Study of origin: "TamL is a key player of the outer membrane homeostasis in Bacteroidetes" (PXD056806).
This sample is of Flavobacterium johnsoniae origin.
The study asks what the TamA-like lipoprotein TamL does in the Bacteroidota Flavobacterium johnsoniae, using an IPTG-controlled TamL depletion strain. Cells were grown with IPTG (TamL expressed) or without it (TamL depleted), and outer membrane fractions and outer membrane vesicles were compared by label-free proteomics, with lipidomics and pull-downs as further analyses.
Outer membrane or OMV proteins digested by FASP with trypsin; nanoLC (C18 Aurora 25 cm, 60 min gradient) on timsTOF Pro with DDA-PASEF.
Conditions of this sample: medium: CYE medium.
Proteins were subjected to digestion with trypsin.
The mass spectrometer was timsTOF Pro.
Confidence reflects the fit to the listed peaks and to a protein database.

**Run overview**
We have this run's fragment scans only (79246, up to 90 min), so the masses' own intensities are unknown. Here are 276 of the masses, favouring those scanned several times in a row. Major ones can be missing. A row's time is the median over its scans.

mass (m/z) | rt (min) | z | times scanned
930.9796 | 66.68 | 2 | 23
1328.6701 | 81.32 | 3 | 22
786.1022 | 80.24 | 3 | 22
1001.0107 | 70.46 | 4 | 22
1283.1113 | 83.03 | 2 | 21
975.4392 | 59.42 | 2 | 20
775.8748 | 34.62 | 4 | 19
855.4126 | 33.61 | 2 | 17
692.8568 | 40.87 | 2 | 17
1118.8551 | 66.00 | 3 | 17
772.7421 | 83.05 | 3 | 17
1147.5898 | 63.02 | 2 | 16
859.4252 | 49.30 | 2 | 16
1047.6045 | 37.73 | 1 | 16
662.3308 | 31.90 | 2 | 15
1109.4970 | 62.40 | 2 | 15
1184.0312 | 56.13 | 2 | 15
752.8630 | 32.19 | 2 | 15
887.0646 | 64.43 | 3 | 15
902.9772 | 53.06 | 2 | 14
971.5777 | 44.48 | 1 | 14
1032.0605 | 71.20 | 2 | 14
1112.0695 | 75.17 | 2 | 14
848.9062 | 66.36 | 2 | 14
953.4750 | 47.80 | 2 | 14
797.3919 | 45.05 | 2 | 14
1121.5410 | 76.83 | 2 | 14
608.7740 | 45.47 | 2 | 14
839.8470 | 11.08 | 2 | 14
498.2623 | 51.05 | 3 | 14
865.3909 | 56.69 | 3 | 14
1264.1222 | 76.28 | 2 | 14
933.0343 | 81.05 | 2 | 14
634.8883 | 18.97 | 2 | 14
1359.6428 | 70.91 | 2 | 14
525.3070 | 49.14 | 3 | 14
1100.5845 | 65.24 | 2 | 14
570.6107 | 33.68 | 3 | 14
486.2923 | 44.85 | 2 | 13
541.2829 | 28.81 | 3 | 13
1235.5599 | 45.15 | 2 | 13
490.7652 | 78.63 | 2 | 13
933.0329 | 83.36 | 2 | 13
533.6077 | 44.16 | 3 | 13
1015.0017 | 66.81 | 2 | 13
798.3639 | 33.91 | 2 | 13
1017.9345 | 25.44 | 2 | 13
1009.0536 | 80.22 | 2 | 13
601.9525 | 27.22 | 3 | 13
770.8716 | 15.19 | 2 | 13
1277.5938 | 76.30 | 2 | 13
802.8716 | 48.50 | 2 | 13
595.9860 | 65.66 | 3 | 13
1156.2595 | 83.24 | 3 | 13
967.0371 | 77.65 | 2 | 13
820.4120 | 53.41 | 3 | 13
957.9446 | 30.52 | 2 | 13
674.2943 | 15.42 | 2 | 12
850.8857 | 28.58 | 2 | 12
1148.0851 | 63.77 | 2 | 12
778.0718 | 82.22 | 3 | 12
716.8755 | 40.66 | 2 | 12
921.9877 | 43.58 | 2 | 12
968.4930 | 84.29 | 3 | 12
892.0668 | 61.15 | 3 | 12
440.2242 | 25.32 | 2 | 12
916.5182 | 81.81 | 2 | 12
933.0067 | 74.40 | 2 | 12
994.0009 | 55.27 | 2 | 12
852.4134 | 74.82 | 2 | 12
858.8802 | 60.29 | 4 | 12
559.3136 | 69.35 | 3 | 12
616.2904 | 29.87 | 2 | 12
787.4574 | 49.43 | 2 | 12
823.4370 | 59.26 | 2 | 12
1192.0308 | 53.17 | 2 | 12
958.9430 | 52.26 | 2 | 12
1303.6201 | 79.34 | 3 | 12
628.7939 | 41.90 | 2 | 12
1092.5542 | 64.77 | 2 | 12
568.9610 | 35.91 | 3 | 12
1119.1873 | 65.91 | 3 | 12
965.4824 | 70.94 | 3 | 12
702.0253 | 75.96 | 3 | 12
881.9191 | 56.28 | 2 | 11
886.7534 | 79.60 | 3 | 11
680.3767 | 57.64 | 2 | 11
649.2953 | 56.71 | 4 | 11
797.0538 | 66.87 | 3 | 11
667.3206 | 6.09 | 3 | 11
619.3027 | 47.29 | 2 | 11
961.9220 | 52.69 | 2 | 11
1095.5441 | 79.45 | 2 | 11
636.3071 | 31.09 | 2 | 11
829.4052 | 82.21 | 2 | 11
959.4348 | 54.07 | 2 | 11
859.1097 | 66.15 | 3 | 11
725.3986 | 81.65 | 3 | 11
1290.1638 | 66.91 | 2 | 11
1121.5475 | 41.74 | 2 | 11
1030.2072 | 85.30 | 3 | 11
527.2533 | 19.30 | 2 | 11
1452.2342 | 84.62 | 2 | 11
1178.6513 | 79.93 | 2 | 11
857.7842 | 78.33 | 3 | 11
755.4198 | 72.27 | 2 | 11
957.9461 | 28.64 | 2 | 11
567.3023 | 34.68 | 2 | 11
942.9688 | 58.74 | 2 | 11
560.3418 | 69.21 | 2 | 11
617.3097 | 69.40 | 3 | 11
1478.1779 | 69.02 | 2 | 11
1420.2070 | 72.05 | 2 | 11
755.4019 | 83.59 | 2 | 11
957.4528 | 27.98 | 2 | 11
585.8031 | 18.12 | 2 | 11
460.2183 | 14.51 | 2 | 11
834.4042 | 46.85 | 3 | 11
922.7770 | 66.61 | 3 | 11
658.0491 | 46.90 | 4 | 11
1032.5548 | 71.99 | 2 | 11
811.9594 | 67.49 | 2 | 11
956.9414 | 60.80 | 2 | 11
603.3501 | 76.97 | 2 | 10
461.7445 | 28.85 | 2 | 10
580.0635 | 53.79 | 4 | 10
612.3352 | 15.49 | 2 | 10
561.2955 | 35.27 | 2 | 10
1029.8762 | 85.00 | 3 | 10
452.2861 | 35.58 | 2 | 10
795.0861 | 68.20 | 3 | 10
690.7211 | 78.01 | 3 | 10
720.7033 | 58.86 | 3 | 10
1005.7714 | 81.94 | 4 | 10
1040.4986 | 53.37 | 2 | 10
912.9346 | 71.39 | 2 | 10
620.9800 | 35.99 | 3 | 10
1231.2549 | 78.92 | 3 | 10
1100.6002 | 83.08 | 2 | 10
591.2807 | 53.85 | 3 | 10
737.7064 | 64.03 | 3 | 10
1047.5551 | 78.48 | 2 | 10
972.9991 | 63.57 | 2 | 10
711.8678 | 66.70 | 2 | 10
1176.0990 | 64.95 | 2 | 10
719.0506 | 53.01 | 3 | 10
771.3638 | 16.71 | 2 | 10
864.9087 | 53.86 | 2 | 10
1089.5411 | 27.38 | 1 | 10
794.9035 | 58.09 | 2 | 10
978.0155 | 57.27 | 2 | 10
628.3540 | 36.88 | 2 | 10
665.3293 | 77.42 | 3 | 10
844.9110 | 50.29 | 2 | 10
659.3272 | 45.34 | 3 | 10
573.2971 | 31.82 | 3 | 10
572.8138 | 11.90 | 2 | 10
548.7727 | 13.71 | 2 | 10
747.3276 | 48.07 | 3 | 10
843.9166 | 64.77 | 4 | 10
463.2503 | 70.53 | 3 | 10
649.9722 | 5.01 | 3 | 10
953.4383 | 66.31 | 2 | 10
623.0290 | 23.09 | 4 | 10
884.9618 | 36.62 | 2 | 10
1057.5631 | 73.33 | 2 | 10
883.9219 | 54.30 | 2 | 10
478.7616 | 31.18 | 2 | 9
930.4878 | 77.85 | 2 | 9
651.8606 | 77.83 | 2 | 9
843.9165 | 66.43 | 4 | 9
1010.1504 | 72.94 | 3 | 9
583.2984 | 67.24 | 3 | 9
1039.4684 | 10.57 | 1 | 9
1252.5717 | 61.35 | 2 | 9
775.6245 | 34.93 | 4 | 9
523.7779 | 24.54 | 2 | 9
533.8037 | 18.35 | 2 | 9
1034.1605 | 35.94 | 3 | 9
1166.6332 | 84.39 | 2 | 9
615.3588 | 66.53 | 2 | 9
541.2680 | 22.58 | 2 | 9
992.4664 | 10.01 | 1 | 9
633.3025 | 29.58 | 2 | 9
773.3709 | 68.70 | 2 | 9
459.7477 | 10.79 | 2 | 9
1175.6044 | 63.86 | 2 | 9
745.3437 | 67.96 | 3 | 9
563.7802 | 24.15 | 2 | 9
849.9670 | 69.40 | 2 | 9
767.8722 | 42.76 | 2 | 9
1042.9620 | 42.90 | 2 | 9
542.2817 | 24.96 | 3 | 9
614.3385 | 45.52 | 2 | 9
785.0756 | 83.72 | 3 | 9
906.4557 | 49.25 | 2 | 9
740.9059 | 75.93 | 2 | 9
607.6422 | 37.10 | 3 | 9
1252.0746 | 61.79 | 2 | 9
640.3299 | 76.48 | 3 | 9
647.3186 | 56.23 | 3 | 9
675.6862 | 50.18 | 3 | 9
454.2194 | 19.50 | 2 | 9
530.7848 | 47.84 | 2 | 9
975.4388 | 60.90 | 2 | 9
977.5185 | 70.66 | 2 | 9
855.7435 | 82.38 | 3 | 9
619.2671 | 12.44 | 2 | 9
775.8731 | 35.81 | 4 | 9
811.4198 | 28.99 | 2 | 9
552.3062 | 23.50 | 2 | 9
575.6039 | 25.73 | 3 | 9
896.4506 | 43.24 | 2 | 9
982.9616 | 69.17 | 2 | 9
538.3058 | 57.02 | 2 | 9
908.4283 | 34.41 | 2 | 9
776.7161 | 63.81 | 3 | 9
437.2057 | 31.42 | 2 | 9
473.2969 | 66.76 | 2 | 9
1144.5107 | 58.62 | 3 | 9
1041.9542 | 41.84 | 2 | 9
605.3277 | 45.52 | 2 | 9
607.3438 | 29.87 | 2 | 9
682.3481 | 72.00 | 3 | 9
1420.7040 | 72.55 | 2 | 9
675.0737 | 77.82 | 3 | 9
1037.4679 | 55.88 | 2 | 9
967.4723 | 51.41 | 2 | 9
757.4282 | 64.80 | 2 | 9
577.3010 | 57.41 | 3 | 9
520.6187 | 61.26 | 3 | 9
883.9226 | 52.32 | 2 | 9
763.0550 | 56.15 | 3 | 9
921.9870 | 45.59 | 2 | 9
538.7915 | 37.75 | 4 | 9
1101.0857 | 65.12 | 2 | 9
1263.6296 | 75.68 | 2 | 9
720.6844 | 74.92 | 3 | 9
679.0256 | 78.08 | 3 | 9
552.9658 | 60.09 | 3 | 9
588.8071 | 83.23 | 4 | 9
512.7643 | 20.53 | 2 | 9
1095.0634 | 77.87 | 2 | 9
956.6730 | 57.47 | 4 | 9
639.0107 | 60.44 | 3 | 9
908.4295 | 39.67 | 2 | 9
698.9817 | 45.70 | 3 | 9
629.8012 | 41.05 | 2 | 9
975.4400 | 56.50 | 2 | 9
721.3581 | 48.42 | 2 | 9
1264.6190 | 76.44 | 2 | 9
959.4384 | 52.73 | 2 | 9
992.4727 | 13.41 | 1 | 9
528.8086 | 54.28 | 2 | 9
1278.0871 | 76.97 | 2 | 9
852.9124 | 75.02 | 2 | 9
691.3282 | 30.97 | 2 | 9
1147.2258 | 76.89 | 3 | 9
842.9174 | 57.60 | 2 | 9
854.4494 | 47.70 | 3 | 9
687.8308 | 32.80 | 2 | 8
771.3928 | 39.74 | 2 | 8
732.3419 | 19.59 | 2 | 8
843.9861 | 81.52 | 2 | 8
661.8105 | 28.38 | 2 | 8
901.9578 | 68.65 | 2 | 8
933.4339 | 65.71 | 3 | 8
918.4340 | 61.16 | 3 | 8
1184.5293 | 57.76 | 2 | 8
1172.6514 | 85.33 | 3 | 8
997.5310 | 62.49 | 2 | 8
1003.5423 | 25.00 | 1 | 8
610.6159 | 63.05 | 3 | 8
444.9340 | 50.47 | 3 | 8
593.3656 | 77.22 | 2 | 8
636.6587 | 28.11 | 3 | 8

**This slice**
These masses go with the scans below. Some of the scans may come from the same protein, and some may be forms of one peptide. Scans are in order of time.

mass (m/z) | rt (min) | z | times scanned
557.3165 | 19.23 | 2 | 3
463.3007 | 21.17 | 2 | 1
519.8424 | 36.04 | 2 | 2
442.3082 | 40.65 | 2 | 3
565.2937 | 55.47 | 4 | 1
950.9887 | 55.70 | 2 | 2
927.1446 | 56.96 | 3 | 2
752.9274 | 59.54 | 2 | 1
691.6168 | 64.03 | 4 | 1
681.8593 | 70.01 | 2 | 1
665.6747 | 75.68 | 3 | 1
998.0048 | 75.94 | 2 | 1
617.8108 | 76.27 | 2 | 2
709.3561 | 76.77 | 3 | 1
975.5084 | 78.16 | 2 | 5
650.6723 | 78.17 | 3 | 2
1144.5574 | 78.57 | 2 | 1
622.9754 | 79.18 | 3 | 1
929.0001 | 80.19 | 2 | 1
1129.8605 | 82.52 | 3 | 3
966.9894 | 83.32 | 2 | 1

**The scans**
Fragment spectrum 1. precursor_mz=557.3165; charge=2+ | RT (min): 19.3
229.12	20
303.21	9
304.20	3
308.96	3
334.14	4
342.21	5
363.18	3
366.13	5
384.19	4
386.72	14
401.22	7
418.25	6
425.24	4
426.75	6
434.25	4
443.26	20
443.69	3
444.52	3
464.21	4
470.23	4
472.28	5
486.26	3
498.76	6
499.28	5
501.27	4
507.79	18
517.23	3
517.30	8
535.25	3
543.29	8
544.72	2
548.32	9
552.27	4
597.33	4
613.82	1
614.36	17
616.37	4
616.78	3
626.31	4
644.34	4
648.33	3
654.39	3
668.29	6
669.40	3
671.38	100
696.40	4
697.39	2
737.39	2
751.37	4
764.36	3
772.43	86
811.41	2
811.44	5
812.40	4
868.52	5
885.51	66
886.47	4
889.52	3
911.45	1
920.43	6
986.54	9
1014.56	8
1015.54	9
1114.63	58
Ranked matches:
#1 VEITGPVDRK, probability 99%
Protein: Malate synthase (Fjoh_1738, A5FJ45)
Assigned peaks:
229.12 b2
303.21 y2
342.21 b3
386.72 y7^2+
401.22 y3-NH3
418.25 y3
425.24 b4-H2O
434.25 y8-H2O^2+
443.26 y8^2+
507.79 y9^2+
517.30 y4
548.32 parent-H2O^2+
597.33 b6
614.36 y5
671.38 y6
696.40 b7
772.43 y7
811.41 b8
885.51 y8
1014.56 y9

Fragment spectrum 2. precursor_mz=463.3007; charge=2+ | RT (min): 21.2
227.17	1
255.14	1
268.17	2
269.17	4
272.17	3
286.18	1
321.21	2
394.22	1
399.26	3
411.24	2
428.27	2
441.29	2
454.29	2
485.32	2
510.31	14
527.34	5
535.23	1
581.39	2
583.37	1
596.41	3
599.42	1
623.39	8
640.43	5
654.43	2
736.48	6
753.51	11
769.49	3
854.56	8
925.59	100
Ranked matches:
#1 ATLIVRPR, probability 99%
Protein: Malate synthase (Fjoh_1738, A5FJ45)
Assigned peaks:
268.17 b3-H2O
272.17 y2
286.18 b3
399.26 b4
411.24 y3-NH3
428.27 y3
454.29 parent-H2O^2+
510.31 y4-NH3
527.34 y4
623.39 y5-NH3
640.43 y5
654.43 b6
736.48 y6-NH3
753.51 y6
854.56 y7
925.59 parent

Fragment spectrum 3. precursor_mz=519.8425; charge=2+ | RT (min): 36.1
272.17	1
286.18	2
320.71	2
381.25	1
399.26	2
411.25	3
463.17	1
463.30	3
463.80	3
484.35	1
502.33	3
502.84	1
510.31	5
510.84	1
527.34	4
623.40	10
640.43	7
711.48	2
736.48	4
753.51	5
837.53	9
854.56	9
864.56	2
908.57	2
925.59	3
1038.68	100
Compared with scan 2, the neutral mass is about 113.08 Da heavier. Shared peaks include that scan's y2, y4, y5, y6 and y7. Moved by the same mass: scan 2's b3 to 399.26 (b4 here).
Ranked matches:
#1 IATLIVRPR, probability 99%
Protein: Malate synthase (Fjoh_1738, A5FJ45)
Assigned peaks:
272.17 y2
286.18 b3
320.71 y5^2+
381.25 b4-H2O
399.26 b4
411.25 y3-NH3
463.30 y8^2+
463.80 y8^2+ isotope
510.31 y4-NH3
510.84 parent-H2O^2+
527.34 y4
623.40 y5-NH3
640.43 y5
736.48 y6-NH3
753.51 y6
837.53 y7-NH3
854.56 y7
864.56 b8
908.57 y8-NH3
925.59 y8
1038.68 parent

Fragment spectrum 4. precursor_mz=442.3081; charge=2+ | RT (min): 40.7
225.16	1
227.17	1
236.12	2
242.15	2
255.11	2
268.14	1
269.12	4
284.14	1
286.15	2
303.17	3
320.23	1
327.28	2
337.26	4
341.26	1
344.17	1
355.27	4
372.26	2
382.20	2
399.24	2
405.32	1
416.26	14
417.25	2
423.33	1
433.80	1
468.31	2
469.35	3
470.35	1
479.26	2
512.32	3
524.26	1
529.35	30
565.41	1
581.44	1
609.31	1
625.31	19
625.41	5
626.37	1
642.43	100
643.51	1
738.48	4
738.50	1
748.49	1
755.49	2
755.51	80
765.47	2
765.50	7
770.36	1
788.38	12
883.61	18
Ranked matches:
#1 KLLLLQR, probability 99%
Protein: Malate synthase (Fjoh_1738, A5FJ45)
Assigned peaks:
227.17 int LL
242.15 int LQ
286.15 y2-NH3
303.17 y2
327.28 a3
337.26 b3-H2O
355.27 b3
399.24 y3-NH3
416.26 y3
433.80 parent-NH3^2+
512.32 y4-NH3
529.35 y4
581.44 b5
625.41 y5-NH3
642.43 y5
738.48 y6-NH3
755.51 y6
883.61 parent

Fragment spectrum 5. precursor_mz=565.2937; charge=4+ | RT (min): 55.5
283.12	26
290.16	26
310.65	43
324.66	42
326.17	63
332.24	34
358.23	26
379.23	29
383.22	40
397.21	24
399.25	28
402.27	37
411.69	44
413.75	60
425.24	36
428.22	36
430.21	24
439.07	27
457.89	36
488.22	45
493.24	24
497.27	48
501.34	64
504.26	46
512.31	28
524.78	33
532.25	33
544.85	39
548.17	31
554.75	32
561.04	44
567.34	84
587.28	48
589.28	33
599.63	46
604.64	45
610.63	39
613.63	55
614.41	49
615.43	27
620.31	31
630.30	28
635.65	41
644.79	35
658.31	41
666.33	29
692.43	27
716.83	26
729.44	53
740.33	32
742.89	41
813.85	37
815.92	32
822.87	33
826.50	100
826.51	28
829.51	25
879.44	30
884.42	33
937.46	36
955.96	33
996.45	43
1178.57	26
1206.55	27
Ranked matches:
#1 EVKN[Deamidated]GHDGTWVAHPDLVAIAK, probability 65%
#2 none of these, probability 35%
Protein: Malate synthase (Fjoh_1738, A5FJ45), if the peptide is right
Assigned peaks:
324.66 b6-H2O^2+
326.17 int PDL
402.27 y4
413.75 y8^2+
501.34 y5
554.75 b10-NH3^2+
561.04 parent-NH3^4+
567.34 y11^2+
666.33 b6
716.83 b13^2+
729.44 y7
822.87 b15^2+
826.51 y8
955.96 b18-NH3^2+
1206.55 b11-H2O

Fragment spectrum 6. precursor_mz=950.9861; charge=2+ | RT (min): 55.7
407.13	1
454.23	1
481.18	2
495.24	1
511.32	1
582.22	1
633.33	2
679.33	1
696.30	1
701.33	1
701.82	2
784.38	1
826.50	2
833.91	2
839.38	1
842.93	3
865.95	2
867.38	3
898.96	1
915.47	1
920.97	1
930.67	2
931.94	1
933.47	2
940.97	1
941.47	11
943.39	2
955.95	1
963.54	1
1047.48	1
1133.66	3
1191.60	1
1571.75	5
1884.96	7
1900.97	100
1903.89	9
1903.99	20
Ranked matches:
#1 NGHDGTWVAHPDLVAIAK, probability 90%
Protein: Malate synthase (Fjoh_1738, A5FJ45)
Assigned peaks:
407.13 b4-NH3
481.18 b5
582.22 b6
826.50 y8
833.91 b16-NH3^2+
839.38 a8
867.38 b8
963.54 y9
1133.66 y11

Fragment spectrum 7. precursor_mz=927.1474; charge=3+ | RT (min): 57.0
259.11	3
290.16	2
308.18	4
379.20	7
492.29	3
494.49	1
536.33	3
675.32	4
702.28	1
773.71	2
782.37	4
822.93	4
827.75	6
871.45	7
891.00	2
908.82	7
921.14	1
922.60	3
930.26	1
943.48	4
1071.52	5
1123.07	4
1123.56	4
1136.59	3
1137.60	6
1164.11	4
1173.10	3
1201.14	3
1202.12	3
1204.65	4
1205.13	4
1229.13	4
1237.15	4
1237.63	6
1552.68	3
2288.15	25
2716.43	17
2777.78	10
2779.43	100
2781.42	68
Ranked matches:
#1 GIHAIGGM[Oxidation]AAQIPIRNNEEANAVAFAK, probability 60%
#2 none of these, probability 40%
Protein: Malate synthase (Fjoh_1738, A5FJ45), if the peptide is right
Assigned peaks:
290.16 b3-H2O
308.18 b3
492.29 b5
921.14 parent-H2O^3+
1123.07 b22^2+
1136.59 b12
1164.11 b23-NH3^2+
1201.14 y23^2+
2288.15 y22

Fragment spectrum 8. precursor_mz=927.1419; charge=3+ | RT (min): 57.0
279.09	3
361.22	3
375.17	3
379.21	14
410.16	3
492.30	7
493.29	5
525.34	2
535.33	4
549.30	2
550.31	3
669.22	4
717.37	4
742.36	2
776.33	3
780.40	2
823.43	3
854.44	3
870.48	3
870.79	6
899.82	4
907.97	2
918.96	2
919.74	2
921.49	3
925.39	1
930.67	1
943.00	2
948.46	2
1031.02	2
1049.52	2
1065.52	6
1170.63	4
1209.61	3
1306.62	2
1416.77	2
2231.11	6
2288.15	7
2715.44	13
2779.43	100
Ranked matches:
#1 GIHAIGGM[Oxidation]AAQIPIRNNEEANAVAFAK, probability 90%
Protein: Malate synthase (Fjoh_1738, A5FJ45)
Assigned peaks:
379.21 b4
492.30 b5
535.33 y5
717.37 y13^2+
921.49 parent-NH3^3+
943.00 y17^2+
1049.52 y10
2231.11 y21
2288.15 y22
2779.43 parent

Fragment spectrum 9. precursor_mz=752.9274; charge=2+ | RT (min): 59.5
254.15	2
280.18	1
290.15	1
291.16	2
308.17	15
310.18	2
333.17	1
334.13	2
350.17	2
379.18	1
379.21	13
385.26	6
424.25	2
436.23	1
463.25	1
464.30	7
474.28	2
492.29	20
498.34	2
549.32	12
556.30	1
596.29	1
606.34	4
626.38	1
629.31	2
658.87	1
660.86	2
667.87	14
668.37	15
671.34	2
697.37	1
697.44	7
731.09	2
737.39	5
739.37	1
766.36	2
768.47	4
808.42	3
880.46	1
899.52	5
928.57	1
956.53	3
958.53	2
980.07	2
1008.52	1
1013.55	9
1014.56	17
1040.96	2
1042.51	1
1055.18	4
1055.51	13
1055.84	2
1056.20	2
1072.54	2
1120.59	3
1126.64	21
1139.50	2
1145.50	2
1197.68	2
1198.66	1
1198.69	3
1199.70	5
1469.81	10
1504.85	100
Against scan 8, this peptide measures about 1274.56 Da lighter. The peaks in common include that scan's b4 and b5. Shifted by that mass: scan 8's y21 to 956.53 (y9 here).
Ranked matches:
#1 GIHAIGGMAAQIPIR, probability 99%
Protein: Malate synthase (Fjoh_1738, A5FJ45)
Assigned peaks:
280.18 a3
308.17 b3
379.21 b4
385.26 y3
464.30 a5
474.28 b5-H2O
492.29 b5
498.34 y4
549.32 b6
606.34 b7
667.87 y13^2+
668.37 y13^2+ isotope
697.44 y6
737.39 b8
768.47 y7
808.42 b9
899.52 y8
956.53 y9
1013.55 y10
1120.59 b12
1126.64 y11
1197.68 y12
1504.85 parent

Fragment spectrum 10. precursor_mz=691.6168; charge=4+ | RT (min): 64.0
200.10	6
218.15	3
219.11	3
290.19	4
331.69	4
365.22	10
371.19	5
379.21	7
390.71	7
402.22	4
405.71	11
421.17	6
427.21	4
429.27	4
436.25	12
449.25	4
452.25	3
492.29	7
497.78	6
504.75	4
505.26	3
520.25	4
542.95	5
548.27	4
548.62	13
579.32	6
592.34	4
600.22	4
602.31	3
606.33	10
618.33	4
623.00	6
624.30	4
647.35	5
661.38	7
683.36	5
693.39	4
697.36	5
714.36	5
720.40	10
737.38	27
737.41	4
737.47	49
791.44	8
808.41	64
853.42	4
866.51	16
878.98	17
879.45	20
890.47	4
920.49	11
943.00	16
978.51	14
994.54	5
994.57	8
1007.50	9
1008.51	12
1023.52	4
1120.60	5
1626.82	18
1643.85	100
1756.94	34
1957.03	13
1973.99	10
Against scan 8, the neutral mass is about 15.97 Da lighter. Shared peaks include that scan's b4, b5 and y17^2+.
Ranked matches:
#1 GIHAIGGMAAQIPIRNNEEANAVAFAK, probability 99%
Protein: Malate synthase (Fjoh_1738, A5FJ45)
Assigned peaks:
200.10 int AQ
218.15 y2
219.11 int AF
365.22 y3
379.21 b4
436.25 y4
492.29 b5
548.62 y15^3+
606.33 b7
720.40 y7
737.38 b8
791.44 y8
808.41 b9
878.98 y16^2+
879.45 b10
920.49 y9
943.00 y17^2+
978.51 y18^2+
1007.50 b11
1120.60 b12
1626.82 y15-NH3
1643.85 y15
1756.94 y16

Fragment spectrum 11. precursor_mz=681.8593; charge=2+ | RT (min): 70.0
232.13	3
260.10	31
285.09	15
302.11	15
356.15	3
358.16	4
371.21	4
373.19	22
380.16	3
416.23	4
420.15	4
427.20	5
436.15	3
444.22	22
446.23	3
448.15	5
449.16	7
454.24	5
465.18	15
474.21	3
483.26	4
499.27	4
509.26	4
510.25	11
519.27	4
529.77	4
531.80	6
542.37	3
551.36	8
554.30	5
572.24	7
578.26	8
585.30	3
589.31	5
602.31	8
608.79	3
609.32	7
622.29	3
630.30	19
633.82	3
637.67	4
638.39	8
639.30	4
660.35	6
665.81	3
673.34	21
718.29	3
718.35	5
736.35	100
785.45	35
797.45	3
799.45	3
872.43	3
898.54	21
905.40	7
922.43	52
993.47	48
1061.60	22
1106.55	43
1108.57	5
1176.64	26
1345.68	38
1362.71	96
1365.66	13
Ranked matches:
#1 WDYIFSYIKK, probability 99%
Protein: Malate synthase (Fjoh_1738, A5FJ45)
Assigned peaks:
302.11 b2
465.18 b3
551.36 y4
578.26 b4
638.39 y5
673.34 parent-NH3^2+
785.45 y6
898.54 y7
1061.60 y8
1176.64 y9
1362.71 parent

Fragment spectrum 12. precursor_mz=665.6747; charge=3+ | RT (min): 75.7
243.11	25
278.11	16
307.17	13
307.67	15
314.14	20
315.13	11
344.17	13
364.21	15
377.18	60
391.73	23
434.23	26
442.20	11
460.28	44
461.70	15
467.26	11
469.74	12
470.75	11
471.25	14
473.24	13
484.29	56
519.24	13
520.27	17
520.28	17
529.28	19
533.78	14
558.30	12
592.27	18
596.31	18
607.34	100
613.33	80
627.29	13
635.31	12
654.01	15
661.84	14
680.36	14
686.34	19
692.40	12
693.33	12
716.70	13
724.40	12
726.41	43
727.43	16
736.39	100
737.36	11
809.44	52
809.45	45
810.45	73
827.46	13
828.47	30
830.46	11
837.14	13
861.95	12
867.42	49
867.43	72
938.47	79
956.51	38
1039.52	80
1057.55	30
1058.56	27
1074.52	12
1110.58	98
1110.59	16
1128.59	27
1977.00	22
Ranked matches:
#1 KNQLEITETAMEFLAEK, probability 99%
Protein: Malate synthase (Fjoh_1738, A5FJ45)
Assigned peaks:
307.17 b5^2+
460.28 y4
467.26 b4-NH3
469.74 y8^2+
484.29 b4
520.27 y9^2+
520.28 b9-H2O^2+
529.28 b9^2+
596.31 b5-NH3
607.34 y5
613.33 b5
635.31 y11^2+
726.41 b6
736.39 y6
809.45 b7-H2O
810.45 b7-NH3
827.46 b7
867.43 y7
938.47 y8
956.51 b8
1039.52 y9
1057.55 b9
1110.58 b10-H2O
1128.59 b10

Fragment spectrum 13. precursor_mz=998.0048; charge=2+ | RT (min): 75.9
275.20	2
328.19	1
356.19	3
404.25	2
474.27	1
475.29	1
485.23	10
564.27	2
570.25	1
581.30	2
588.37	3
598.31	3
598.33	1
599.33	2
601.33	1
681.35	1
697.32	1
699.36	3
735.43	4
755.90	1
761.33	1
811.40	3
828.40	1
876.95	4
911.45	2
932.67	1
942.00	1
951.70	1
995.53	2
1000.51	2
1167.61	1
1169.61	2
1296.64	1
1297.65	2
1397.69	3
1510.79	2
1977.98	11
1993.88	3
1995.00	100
Ranked matches:
#1 NQLEITETAMEFLAEKK, probability 99%
Protein: Malate synthase (Fjoh_1738, A5FJ45)
Assigned peaks:
275.20 y2
328.19 a3
356.19 b3
404.25 y3
475.29 y4
485.23 b4
581.30 b5-NH3
588.37 y5
598.33 b5
681.35 b6-H2O
699.36 b6
735.43 y6
755.90 y13^2+
811.40 y14-H2O^2+
828.40 b7
876.95 y15^2+
911.45 b8-H2O
995.53 y8
1000.51 b9
1167.61 y10
1296.64 y11
1297.65 y11 isotope
1397.69 y12
1510.79 y13
1995.00 parent

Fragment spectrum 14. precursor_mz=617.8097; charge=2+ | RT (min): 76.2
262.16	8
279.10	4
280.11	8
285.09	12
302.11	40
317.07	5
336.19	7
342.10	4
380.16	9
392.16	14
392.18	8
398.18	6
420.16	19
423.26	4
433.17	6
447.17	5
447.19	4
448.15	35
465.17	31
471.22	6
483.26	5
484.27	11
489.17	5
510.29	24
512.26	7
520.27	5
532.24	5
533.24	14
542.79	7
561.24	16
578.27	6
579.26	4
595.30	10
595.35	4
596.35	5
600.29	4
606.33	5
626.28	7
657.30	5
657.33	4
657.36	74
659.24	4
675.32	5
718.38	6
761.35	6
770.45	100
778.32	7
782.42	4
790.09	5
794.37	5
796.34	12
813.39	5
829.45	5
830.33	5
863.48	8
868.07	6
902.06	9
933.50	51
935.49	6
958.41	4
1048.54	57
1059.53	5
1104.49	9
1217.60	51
Against scan 11, the neutral mass is about 128.10 Da lighter. Recurring here: scan 11's b2, b3 and b4. Moved by the same mass: scan 11's y4 to 423.26 (y3 here), y5 to 510.29 (y4 here), y6 to 657.36 (y5 here), y7 to 770.45 (y6 here), y8 to 933.50 (y7 here).
Ranked matches:
#1 WDYIFSYIK, probability 99%
Protein: Malate synthase (Fjoh_1738, A5FJ45)
Assigned peaks:
279.10 int DY
302.11 b2
392.18 int DYI
423.26 y3
447.17 b3-H2O
465.17 b3
510.29 y4
578.27 b4
657.36 y5
770.45 y6
933.50 y7
1048.54 y8

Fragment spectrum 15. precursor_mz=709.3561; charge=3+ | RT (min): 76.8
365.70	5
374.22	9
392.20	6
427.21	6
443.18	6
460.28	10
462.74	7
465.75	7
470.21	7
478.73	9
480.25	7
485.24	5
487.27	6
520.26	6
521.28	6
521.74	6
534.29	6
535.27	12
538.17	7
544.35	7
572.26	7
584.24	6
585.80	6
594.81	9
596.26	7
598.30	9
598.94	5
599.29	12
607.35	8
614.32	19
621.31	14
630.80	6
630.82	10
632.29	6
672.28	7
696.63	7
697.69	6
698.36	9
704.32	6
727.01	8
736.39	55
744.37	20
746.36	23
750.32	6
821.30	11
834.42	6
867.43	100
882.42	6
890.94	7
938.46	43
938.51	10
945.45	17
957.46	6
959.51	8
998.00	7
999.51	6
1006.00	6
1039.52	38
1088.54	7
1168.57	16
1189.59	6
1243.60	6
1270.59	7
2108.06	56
Against scan 12, this peptide measures about 131.04 Da heavier. The peaks in common include scan 12's y4, y5, y6, y7, y8, y9 and y9^2+. Moved by the same mass, divided by the ion's charge: scan 12's b5 to 744.37 (b6 here), b9^2+ to 594.81 (b10^2+ here).
Ranked matches:
#1 MKNQLEITETAMEFLAEK, probability 99%
Protein: Malate synthase (Fjoh_1738, A5FJ45)
Assigned peaks:
460.28 y4
520.26 y9^2+
535.27 b9-H2O^2+
585.80 b10-H2O^2+
594.81 b10^2+
598.30 b5-NH3
607.35 y5
621.31 b11-H2O^2+
736.39 y6
744.37 b6
867.43 y7
938.46 y8
998.00 y17^2+
1039.52 y9
1168.57 y10

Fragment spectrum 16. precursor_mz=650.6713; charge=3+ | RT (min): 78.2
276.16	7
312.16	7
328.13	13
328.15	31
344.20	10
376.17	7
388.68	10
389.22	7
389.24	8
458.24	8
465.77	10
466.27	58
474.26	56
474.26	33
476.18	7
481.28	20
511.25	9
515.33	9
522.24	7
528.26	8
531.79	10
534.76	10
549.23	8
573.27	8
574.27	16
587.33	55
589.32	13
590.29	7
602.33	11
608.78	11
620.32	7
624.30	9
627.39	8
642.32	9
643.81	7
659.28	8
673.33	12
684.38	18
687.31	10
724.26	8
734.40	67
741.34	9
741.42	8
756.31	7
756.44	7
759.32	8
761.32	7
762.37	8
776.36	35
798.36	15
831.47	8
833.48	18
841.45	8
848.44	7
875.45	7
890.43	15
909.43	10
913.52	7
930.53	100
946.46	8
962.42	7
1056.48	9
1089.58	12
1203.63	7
Ranked matches:
#1 QVTFDQGIMPVFIPETK, probability 90%
Protein: Malate synthase (Fjoh_1738, A5FJ45)
Assigned peaks:
312.16 b3-NH3
328.15 int PET
344.20 int PVF
458.24 b4-H2O
465.77 y8^2+
474.26 y4
573.27 b5-H2O
587.33 y5
734.40 y6
759.32 b7-NH3
776.36 b7
833.48 y7
913.52 y8-NH3
930.53 y8

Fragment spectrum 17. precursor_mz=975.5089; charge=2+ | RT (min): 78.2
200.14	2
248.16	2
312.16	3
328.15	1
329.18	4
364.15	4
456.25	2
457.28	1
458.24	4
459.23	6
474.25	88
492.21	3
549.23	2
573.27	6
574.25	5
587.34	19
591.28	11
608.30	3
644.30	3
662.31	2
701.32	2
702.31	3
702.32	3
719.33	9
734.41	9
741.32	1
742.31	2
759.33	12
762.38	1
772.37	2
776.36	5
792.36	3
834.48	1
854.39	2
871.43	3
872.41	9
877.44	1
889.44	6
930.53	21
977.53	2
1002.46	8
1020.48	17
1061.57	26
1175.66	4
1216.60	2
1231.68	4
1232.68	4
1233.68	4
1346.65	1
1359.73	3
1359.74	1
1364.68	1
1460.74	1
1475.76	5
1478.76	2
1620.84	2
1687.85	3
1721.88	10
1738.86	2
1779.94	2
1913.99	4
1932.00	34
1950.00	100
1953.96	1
Same neutral mass as scan 16, in a different charge state and at about the same time. Recurring here: that scan's b7, y4, y5, y6 and y8.
Ranked matches:
#1 QVTFDQGIMPVFIPETK, probability 99%
Protein: Malate synthase (Fjoh_1738, A5FJ45)
Assigned peaks:
200.14 a2
248.16 y2
312.16 b3-NH3
328.15 int PET
329.18 b3
364.15 int TFD
456.25 y4-H2O
457.28 int PVFI
458.24 b4-H2O
459.23 b4-NH3
474.25 y4
492.21 int TFDQ
573.27 b5-H2O
574.25 b5-NH3
587.34 y5
591.28 b5
701.32 b6-H2O
702.31 b6-NH3
719.33 b6
734.41 y6
759.33 b7-NH3
776.36 b7
871.43 b8-H2O
872.41 b8-NH3
889.44 b8
930.53 y8
1002.46 b9-H2O
1020.48 b9
1061.57 y9
1216.60 b11
1231.68 y11
1232.68 y11 isotope
1233.68 y11 2nd isotope
1346.65 b12-NH3
1359.73 y12
1950.00 parent

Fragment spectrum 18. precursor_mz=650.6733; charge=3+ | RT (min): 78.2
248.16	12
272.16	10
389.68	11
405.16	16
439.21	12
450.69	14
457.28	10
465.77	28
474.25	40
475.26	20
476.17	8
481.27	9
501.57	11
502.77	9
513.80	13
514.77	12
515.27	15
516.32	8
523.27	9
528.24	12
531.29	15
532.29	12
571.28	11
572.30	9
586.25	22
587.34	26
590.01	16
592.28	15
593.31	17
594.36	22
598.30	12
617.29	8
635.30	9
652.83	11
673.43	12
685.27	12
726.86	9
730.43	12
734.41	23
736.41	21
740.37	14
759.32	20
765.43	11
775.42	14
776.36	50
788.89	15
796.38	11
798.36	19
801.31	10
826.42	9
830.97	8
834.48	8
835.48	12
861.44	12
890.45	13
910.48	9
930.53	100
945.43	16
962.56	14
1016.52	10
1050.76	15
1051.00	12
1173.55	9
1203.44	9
The same neutral mass as scan 17, in a different charge state and at about the same time. Shared peaks include scan 17's b7, y2, y4, y5, y6 and y8.
Ranked matches:
#1 QVTFDQGIMPVFIPETK, probability 90%
Protein: Malate synthase (Fjoh_1738, A5FJ45)
Assigned peaks:
248.16 y2
465.77 y8^2+
474.25 y4
531.29 y9^2+
587.34 y5
734.41 y6
759.32 b7-NH3
776.36 b7
930.53 y8

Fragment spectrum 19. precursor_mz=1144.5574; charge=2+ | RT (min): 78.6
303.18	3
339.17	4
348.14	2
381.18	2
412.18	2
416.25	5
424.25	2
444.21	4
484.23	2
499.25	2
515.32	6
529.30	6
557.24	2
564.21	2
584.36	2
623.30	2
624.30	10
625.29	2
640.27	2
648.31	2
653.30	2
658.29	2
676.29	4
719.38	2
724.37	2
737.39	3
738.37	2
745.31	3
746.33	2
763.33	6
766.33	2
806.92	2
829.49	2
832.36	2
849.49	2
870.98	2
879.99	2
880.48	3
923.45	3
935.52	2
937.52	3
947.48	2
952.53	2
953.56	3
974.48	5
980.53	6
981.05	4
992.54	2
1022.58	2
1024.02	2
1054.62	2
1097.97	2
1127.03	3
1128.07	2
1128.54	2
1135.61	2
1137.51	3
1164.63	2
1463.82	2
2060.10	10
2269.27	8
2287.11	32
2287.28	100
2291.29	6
Ranked matches:
#1 DQVTMTSPFMSAYSNLVIQR, probability 90%
Protein: Malate synthase (Fjoh_1738, A5FJ45)
Assigned peaks:
303.18 y2
444.21 b4
515.32 y4
557.24 b5-H2O
658.29 b6-H2O
676.29 b6
745.31 b7-H2O
763.33 b7
806.92 y14^2+
829.49 y7
992.54 y8

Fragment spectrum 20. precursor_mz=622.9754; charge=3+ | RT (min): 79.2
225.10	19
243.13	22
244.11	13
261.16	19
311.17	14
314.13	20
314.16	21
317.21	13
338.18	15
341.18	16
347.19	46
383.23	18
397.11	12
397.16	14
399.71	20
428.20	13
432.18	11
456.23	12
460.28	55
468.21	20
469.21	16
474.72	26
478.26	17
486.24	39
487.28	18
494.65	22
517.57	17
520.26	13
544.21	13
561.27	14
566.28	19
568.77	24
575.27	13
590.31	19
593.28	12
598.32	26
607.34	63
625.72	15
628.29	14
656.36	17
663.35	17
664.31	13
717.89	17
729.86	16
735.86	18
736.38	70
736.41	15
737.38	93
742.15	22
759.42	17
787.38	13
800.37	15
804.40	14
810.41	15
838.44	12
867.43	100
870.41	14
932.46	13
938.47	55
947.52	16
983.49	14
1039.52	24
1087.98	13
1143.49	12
Compared with scan 13, this peptide measures about 128.09 Da lighter. Shared peaks include scan 13's b5. Shifted by that mass: scan 13's y4 to 347.19 (y3 here), y5 to 460.28 (y4 here), y6 to 607.34 (y5 here), y8 to 867.43 (y7 here), y10 to 1039.52 (y9 here).
Ranked matches:
#1 NQLEITETAMEFLAEK, probability 99%
Protein: Malate synthase (Fjoh_1738, A5FJ45)
Assigned peaks:
225.10 b2-H2O
338.18 b3-H2O
347.19 y3
460.28 y4
468.21 b4-NH3
520.26 y9^2+
598.32 b5
607.34 y5
736.38 y6
804.40 y14-NH3^2+
810.41 b7-H2O
867.43 y7
938.47 y8
1039.52 y9

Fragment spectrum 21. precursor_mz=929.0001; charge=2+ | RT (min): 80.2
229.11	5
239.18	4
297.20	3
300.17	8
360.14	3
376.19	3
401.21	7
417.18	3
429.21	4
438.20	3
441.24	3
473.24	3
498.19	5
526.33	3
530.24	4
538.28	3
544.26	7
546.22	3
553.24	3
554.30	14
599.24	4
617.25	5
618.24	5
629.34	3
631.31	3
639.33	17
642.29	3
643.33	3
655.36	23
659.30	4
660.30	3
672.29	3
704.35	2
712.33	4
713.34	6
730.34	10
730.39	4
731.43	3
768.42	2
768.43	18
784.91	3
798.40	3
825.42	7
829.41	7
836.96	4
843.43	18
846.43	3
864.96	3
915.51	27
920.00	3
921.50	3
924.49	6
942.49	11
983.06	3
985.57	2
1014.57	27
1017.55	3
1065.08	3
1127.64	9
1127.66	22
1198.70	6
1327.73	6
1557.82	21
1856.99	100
Ranked matches:
#1 IWTEEAIVFITELHR, probability 99%
Protein: Malate synthase (Fjoh_1738, A5FJ45)
Assigned peaks:
300.17 b2
401.21 b3
417.18 int WTE
546.22 int WTEE
554.30 y4
631.31 a5
655.36 y5
659.30 b5
712.33 b6-H2O
730.34 b6
768.43 y6
825.42 b7-H2O
843.43 b7
915.51 y7
920.00 parent-H2O^2+
924.49 b8-H2O
942.49 b8
1014.57 y8
1127.66 y9
1198.70 y10
1327.73 y11
1557.82 y13
1856.99 parent

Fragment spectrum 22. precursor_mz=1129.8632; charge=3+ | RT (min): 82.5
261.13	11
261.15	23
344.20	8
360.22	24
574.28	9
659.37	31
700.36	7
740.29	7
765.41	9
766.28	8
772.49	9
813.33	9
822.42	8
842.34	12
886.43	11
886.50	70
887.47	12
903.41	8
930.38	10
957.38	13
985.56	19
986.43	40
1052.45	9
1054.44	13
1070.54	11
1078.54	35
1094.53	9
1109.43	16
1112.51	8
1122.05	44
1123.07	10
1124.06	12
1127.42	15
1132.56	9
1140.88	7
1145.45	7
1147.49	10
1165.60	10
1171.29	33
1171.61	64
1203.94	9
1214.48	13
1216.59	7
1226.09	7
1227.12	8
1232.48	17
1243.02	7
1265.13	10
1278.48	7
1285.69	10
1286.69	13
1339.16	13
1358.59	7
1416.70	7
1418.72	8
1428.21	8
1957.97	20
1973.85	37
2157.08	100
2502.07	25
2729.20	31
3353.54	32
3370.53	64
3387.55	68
Ranked matches:
#1 TFMADFEDSTSPTWQNLMDGQVNLIDAVNK, probability 90%
Protein: Malate synthase (Fjoh_1738, A5FJ45)
Assigned peaks:
261.15 y2
360.22 y3
659.37 y6
765.41 y14^2+
822.42 y15^2+
842.34 b7
886.50 y8
957.38 b8
985.56 y9
1078.54 y19^2+
1122.05 y20^2+
1127.42 b10-H2O
1145.45 b10
1214.48 b11-H2O
1232.48 b11
1285.69 y12
1286.69 y12 isotope
1416.70 y13
1957.97 y17
2502.07 b22
2729.20 b24
3387.55 parent

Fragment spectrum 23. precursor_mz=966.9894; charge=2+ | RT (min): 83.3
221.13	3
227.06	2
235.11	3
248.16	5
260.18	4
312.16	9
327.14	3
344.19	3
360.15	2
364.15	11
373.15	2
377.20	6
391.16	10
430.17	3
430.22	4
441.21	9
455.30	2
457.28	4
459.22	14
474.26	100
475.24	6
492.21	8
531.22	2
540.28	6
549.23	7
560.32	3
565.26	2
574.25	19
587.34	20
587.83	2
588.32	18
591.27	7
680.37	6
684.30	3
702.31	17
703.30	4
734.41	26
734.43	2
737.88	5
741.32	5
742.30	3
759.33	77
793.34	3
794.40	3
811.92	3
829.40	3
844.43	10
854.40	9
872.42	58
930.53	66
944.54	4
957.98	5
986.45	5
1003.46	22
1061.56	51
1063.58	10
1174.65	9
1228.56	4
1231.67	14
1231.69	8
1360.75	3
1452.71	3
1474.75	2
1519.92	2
Against scan 16, the neutral mass is about 17.03 Da lighter. Recurring here: that scan's y4, y5, y6 and y8. Moved by the same mass: scan 16's b7 to 759.33.
Ranked matches:
#1 [Gln->pyro-Glu]-QVTFDQGIMPVFIPETK, probability 99%
Protein: Malate synthase (Fjoh_1738, A5FJ45)
Assigned peaks:
248.16 y2
312.16 b3
364.15 int TFD
377.20 y3
391.16 int FDQ
441.21 b4-H2O
457.28 int PVFI
459.22 b4
474.26 y4
475.24 int MPVF
574.25 b5
587.34 y5
587.83 y10^2+
680.37 y12^2+
684.30 b6-H2O
702.31 b6
734.41 y6
737.88 y13^2+
741.32 b7-H2O
742.30 b7-NH3
759.33 b7
844.43 a8
854.40 b8-H2O
872.42 b8
930.53 y8
957.98 parent-H2O^2+
1003.46 b9
1061.56 y9
1174.65 y10
1231.67 y11
1474.75 y13

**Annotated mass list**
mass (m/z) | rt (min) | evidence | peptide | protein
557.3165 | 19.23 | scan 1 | VEITGPVDRK | Malate synthase (A5FJ45)
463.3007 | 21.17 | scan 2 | ATLIVRPR | Malate synthase (A5FJ45)
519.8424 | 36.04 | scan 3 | IATLIVRPR | Malate synthase (A5FJ45)
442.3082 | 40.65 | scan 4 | KLLLLQR | Malate synthase (A5FJ45)
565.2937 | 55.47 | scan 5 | EVKN[Deamidated]GHDGTWVAHPDLVAIAK (uncertain) | Malate synthase (A5FJ45), if the peptide is right
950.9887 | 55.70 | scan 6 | NGHDGTWVAHPDLVAIAK | Malate synthase (A5FJ45)
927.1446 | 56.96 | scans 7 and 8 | GIHAIGGM[Oxidation]AAQIPIRNNEEANAVAFAK | Malate synthase (A5FJ45)
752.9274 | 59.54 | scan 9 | GIHAIGGMAAQIPIR | Malate synthase (A5FJ45)
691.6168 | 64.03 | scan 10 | GIHAIGGMAAQIPIRNNEEANAVAFAK | Malate synthase (A5FJ45)
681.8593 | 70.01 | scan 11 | WDYIFSYIKK | Malate synthase (A5FJ45)
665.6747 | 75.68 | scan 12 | KNQLEITETAMEFLAEK | Malate synthase (A5FJ45)
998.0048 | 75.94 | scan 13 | NQLEITETAMEFLAEKK | Malate synthase (A5FJ45)
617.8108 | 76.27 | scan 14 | WDYIFSYIK | Malate synthase (A5FJ45)
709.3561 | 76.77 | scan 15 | MKNQLEITETAMEFLAEK | Malate synthase (A5FJ45)
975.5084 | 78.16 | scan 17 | QVTFDQGIMPVFIPETK | Malate synthase (A5FJ45)
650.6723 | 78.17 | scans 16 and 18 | QVTFDQGIMPVFIPETK | Malate synthase (A5FJ45)
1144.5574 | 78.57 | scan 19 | DQVTMTSPFMSAYSNLVIQR | Malate synthase (A5FJ45)
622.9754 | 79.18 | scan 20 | NQLEITETAMEFLAEK | Malate synthase (A5FJ45)
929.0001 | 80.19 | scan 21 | IWTEEAIVFITELHR | Malate synthase (A5FJ45)
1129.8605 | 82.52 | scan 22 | TFMADFEDSTSPTWQNLMDGQVNLIDAVNK | Malate synthase (A5FJ45)
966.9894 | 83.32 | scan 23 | [Gln->pyro-Glu]-QVTFDQGIMPVFIPETK | Malate synthase (A5FJ45)

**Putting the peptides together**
- Scans 1, 2, 3, 4, 6, 8, 9, 10, 11, 12, 13, 14, 15, 16, 17, 18, 19, 20, 21, 22 and 23: 17 peptides of Malate synthase (Fjoh_1738, A5FJ45). These scans cover residues 8-26, 32-46, 53-59, 63-79, 100-109, 121-150, 169-177, 286-295, 308-327, 332-358 and 369-386 of its 540 residues. Scans 5 and 7 may belong here too.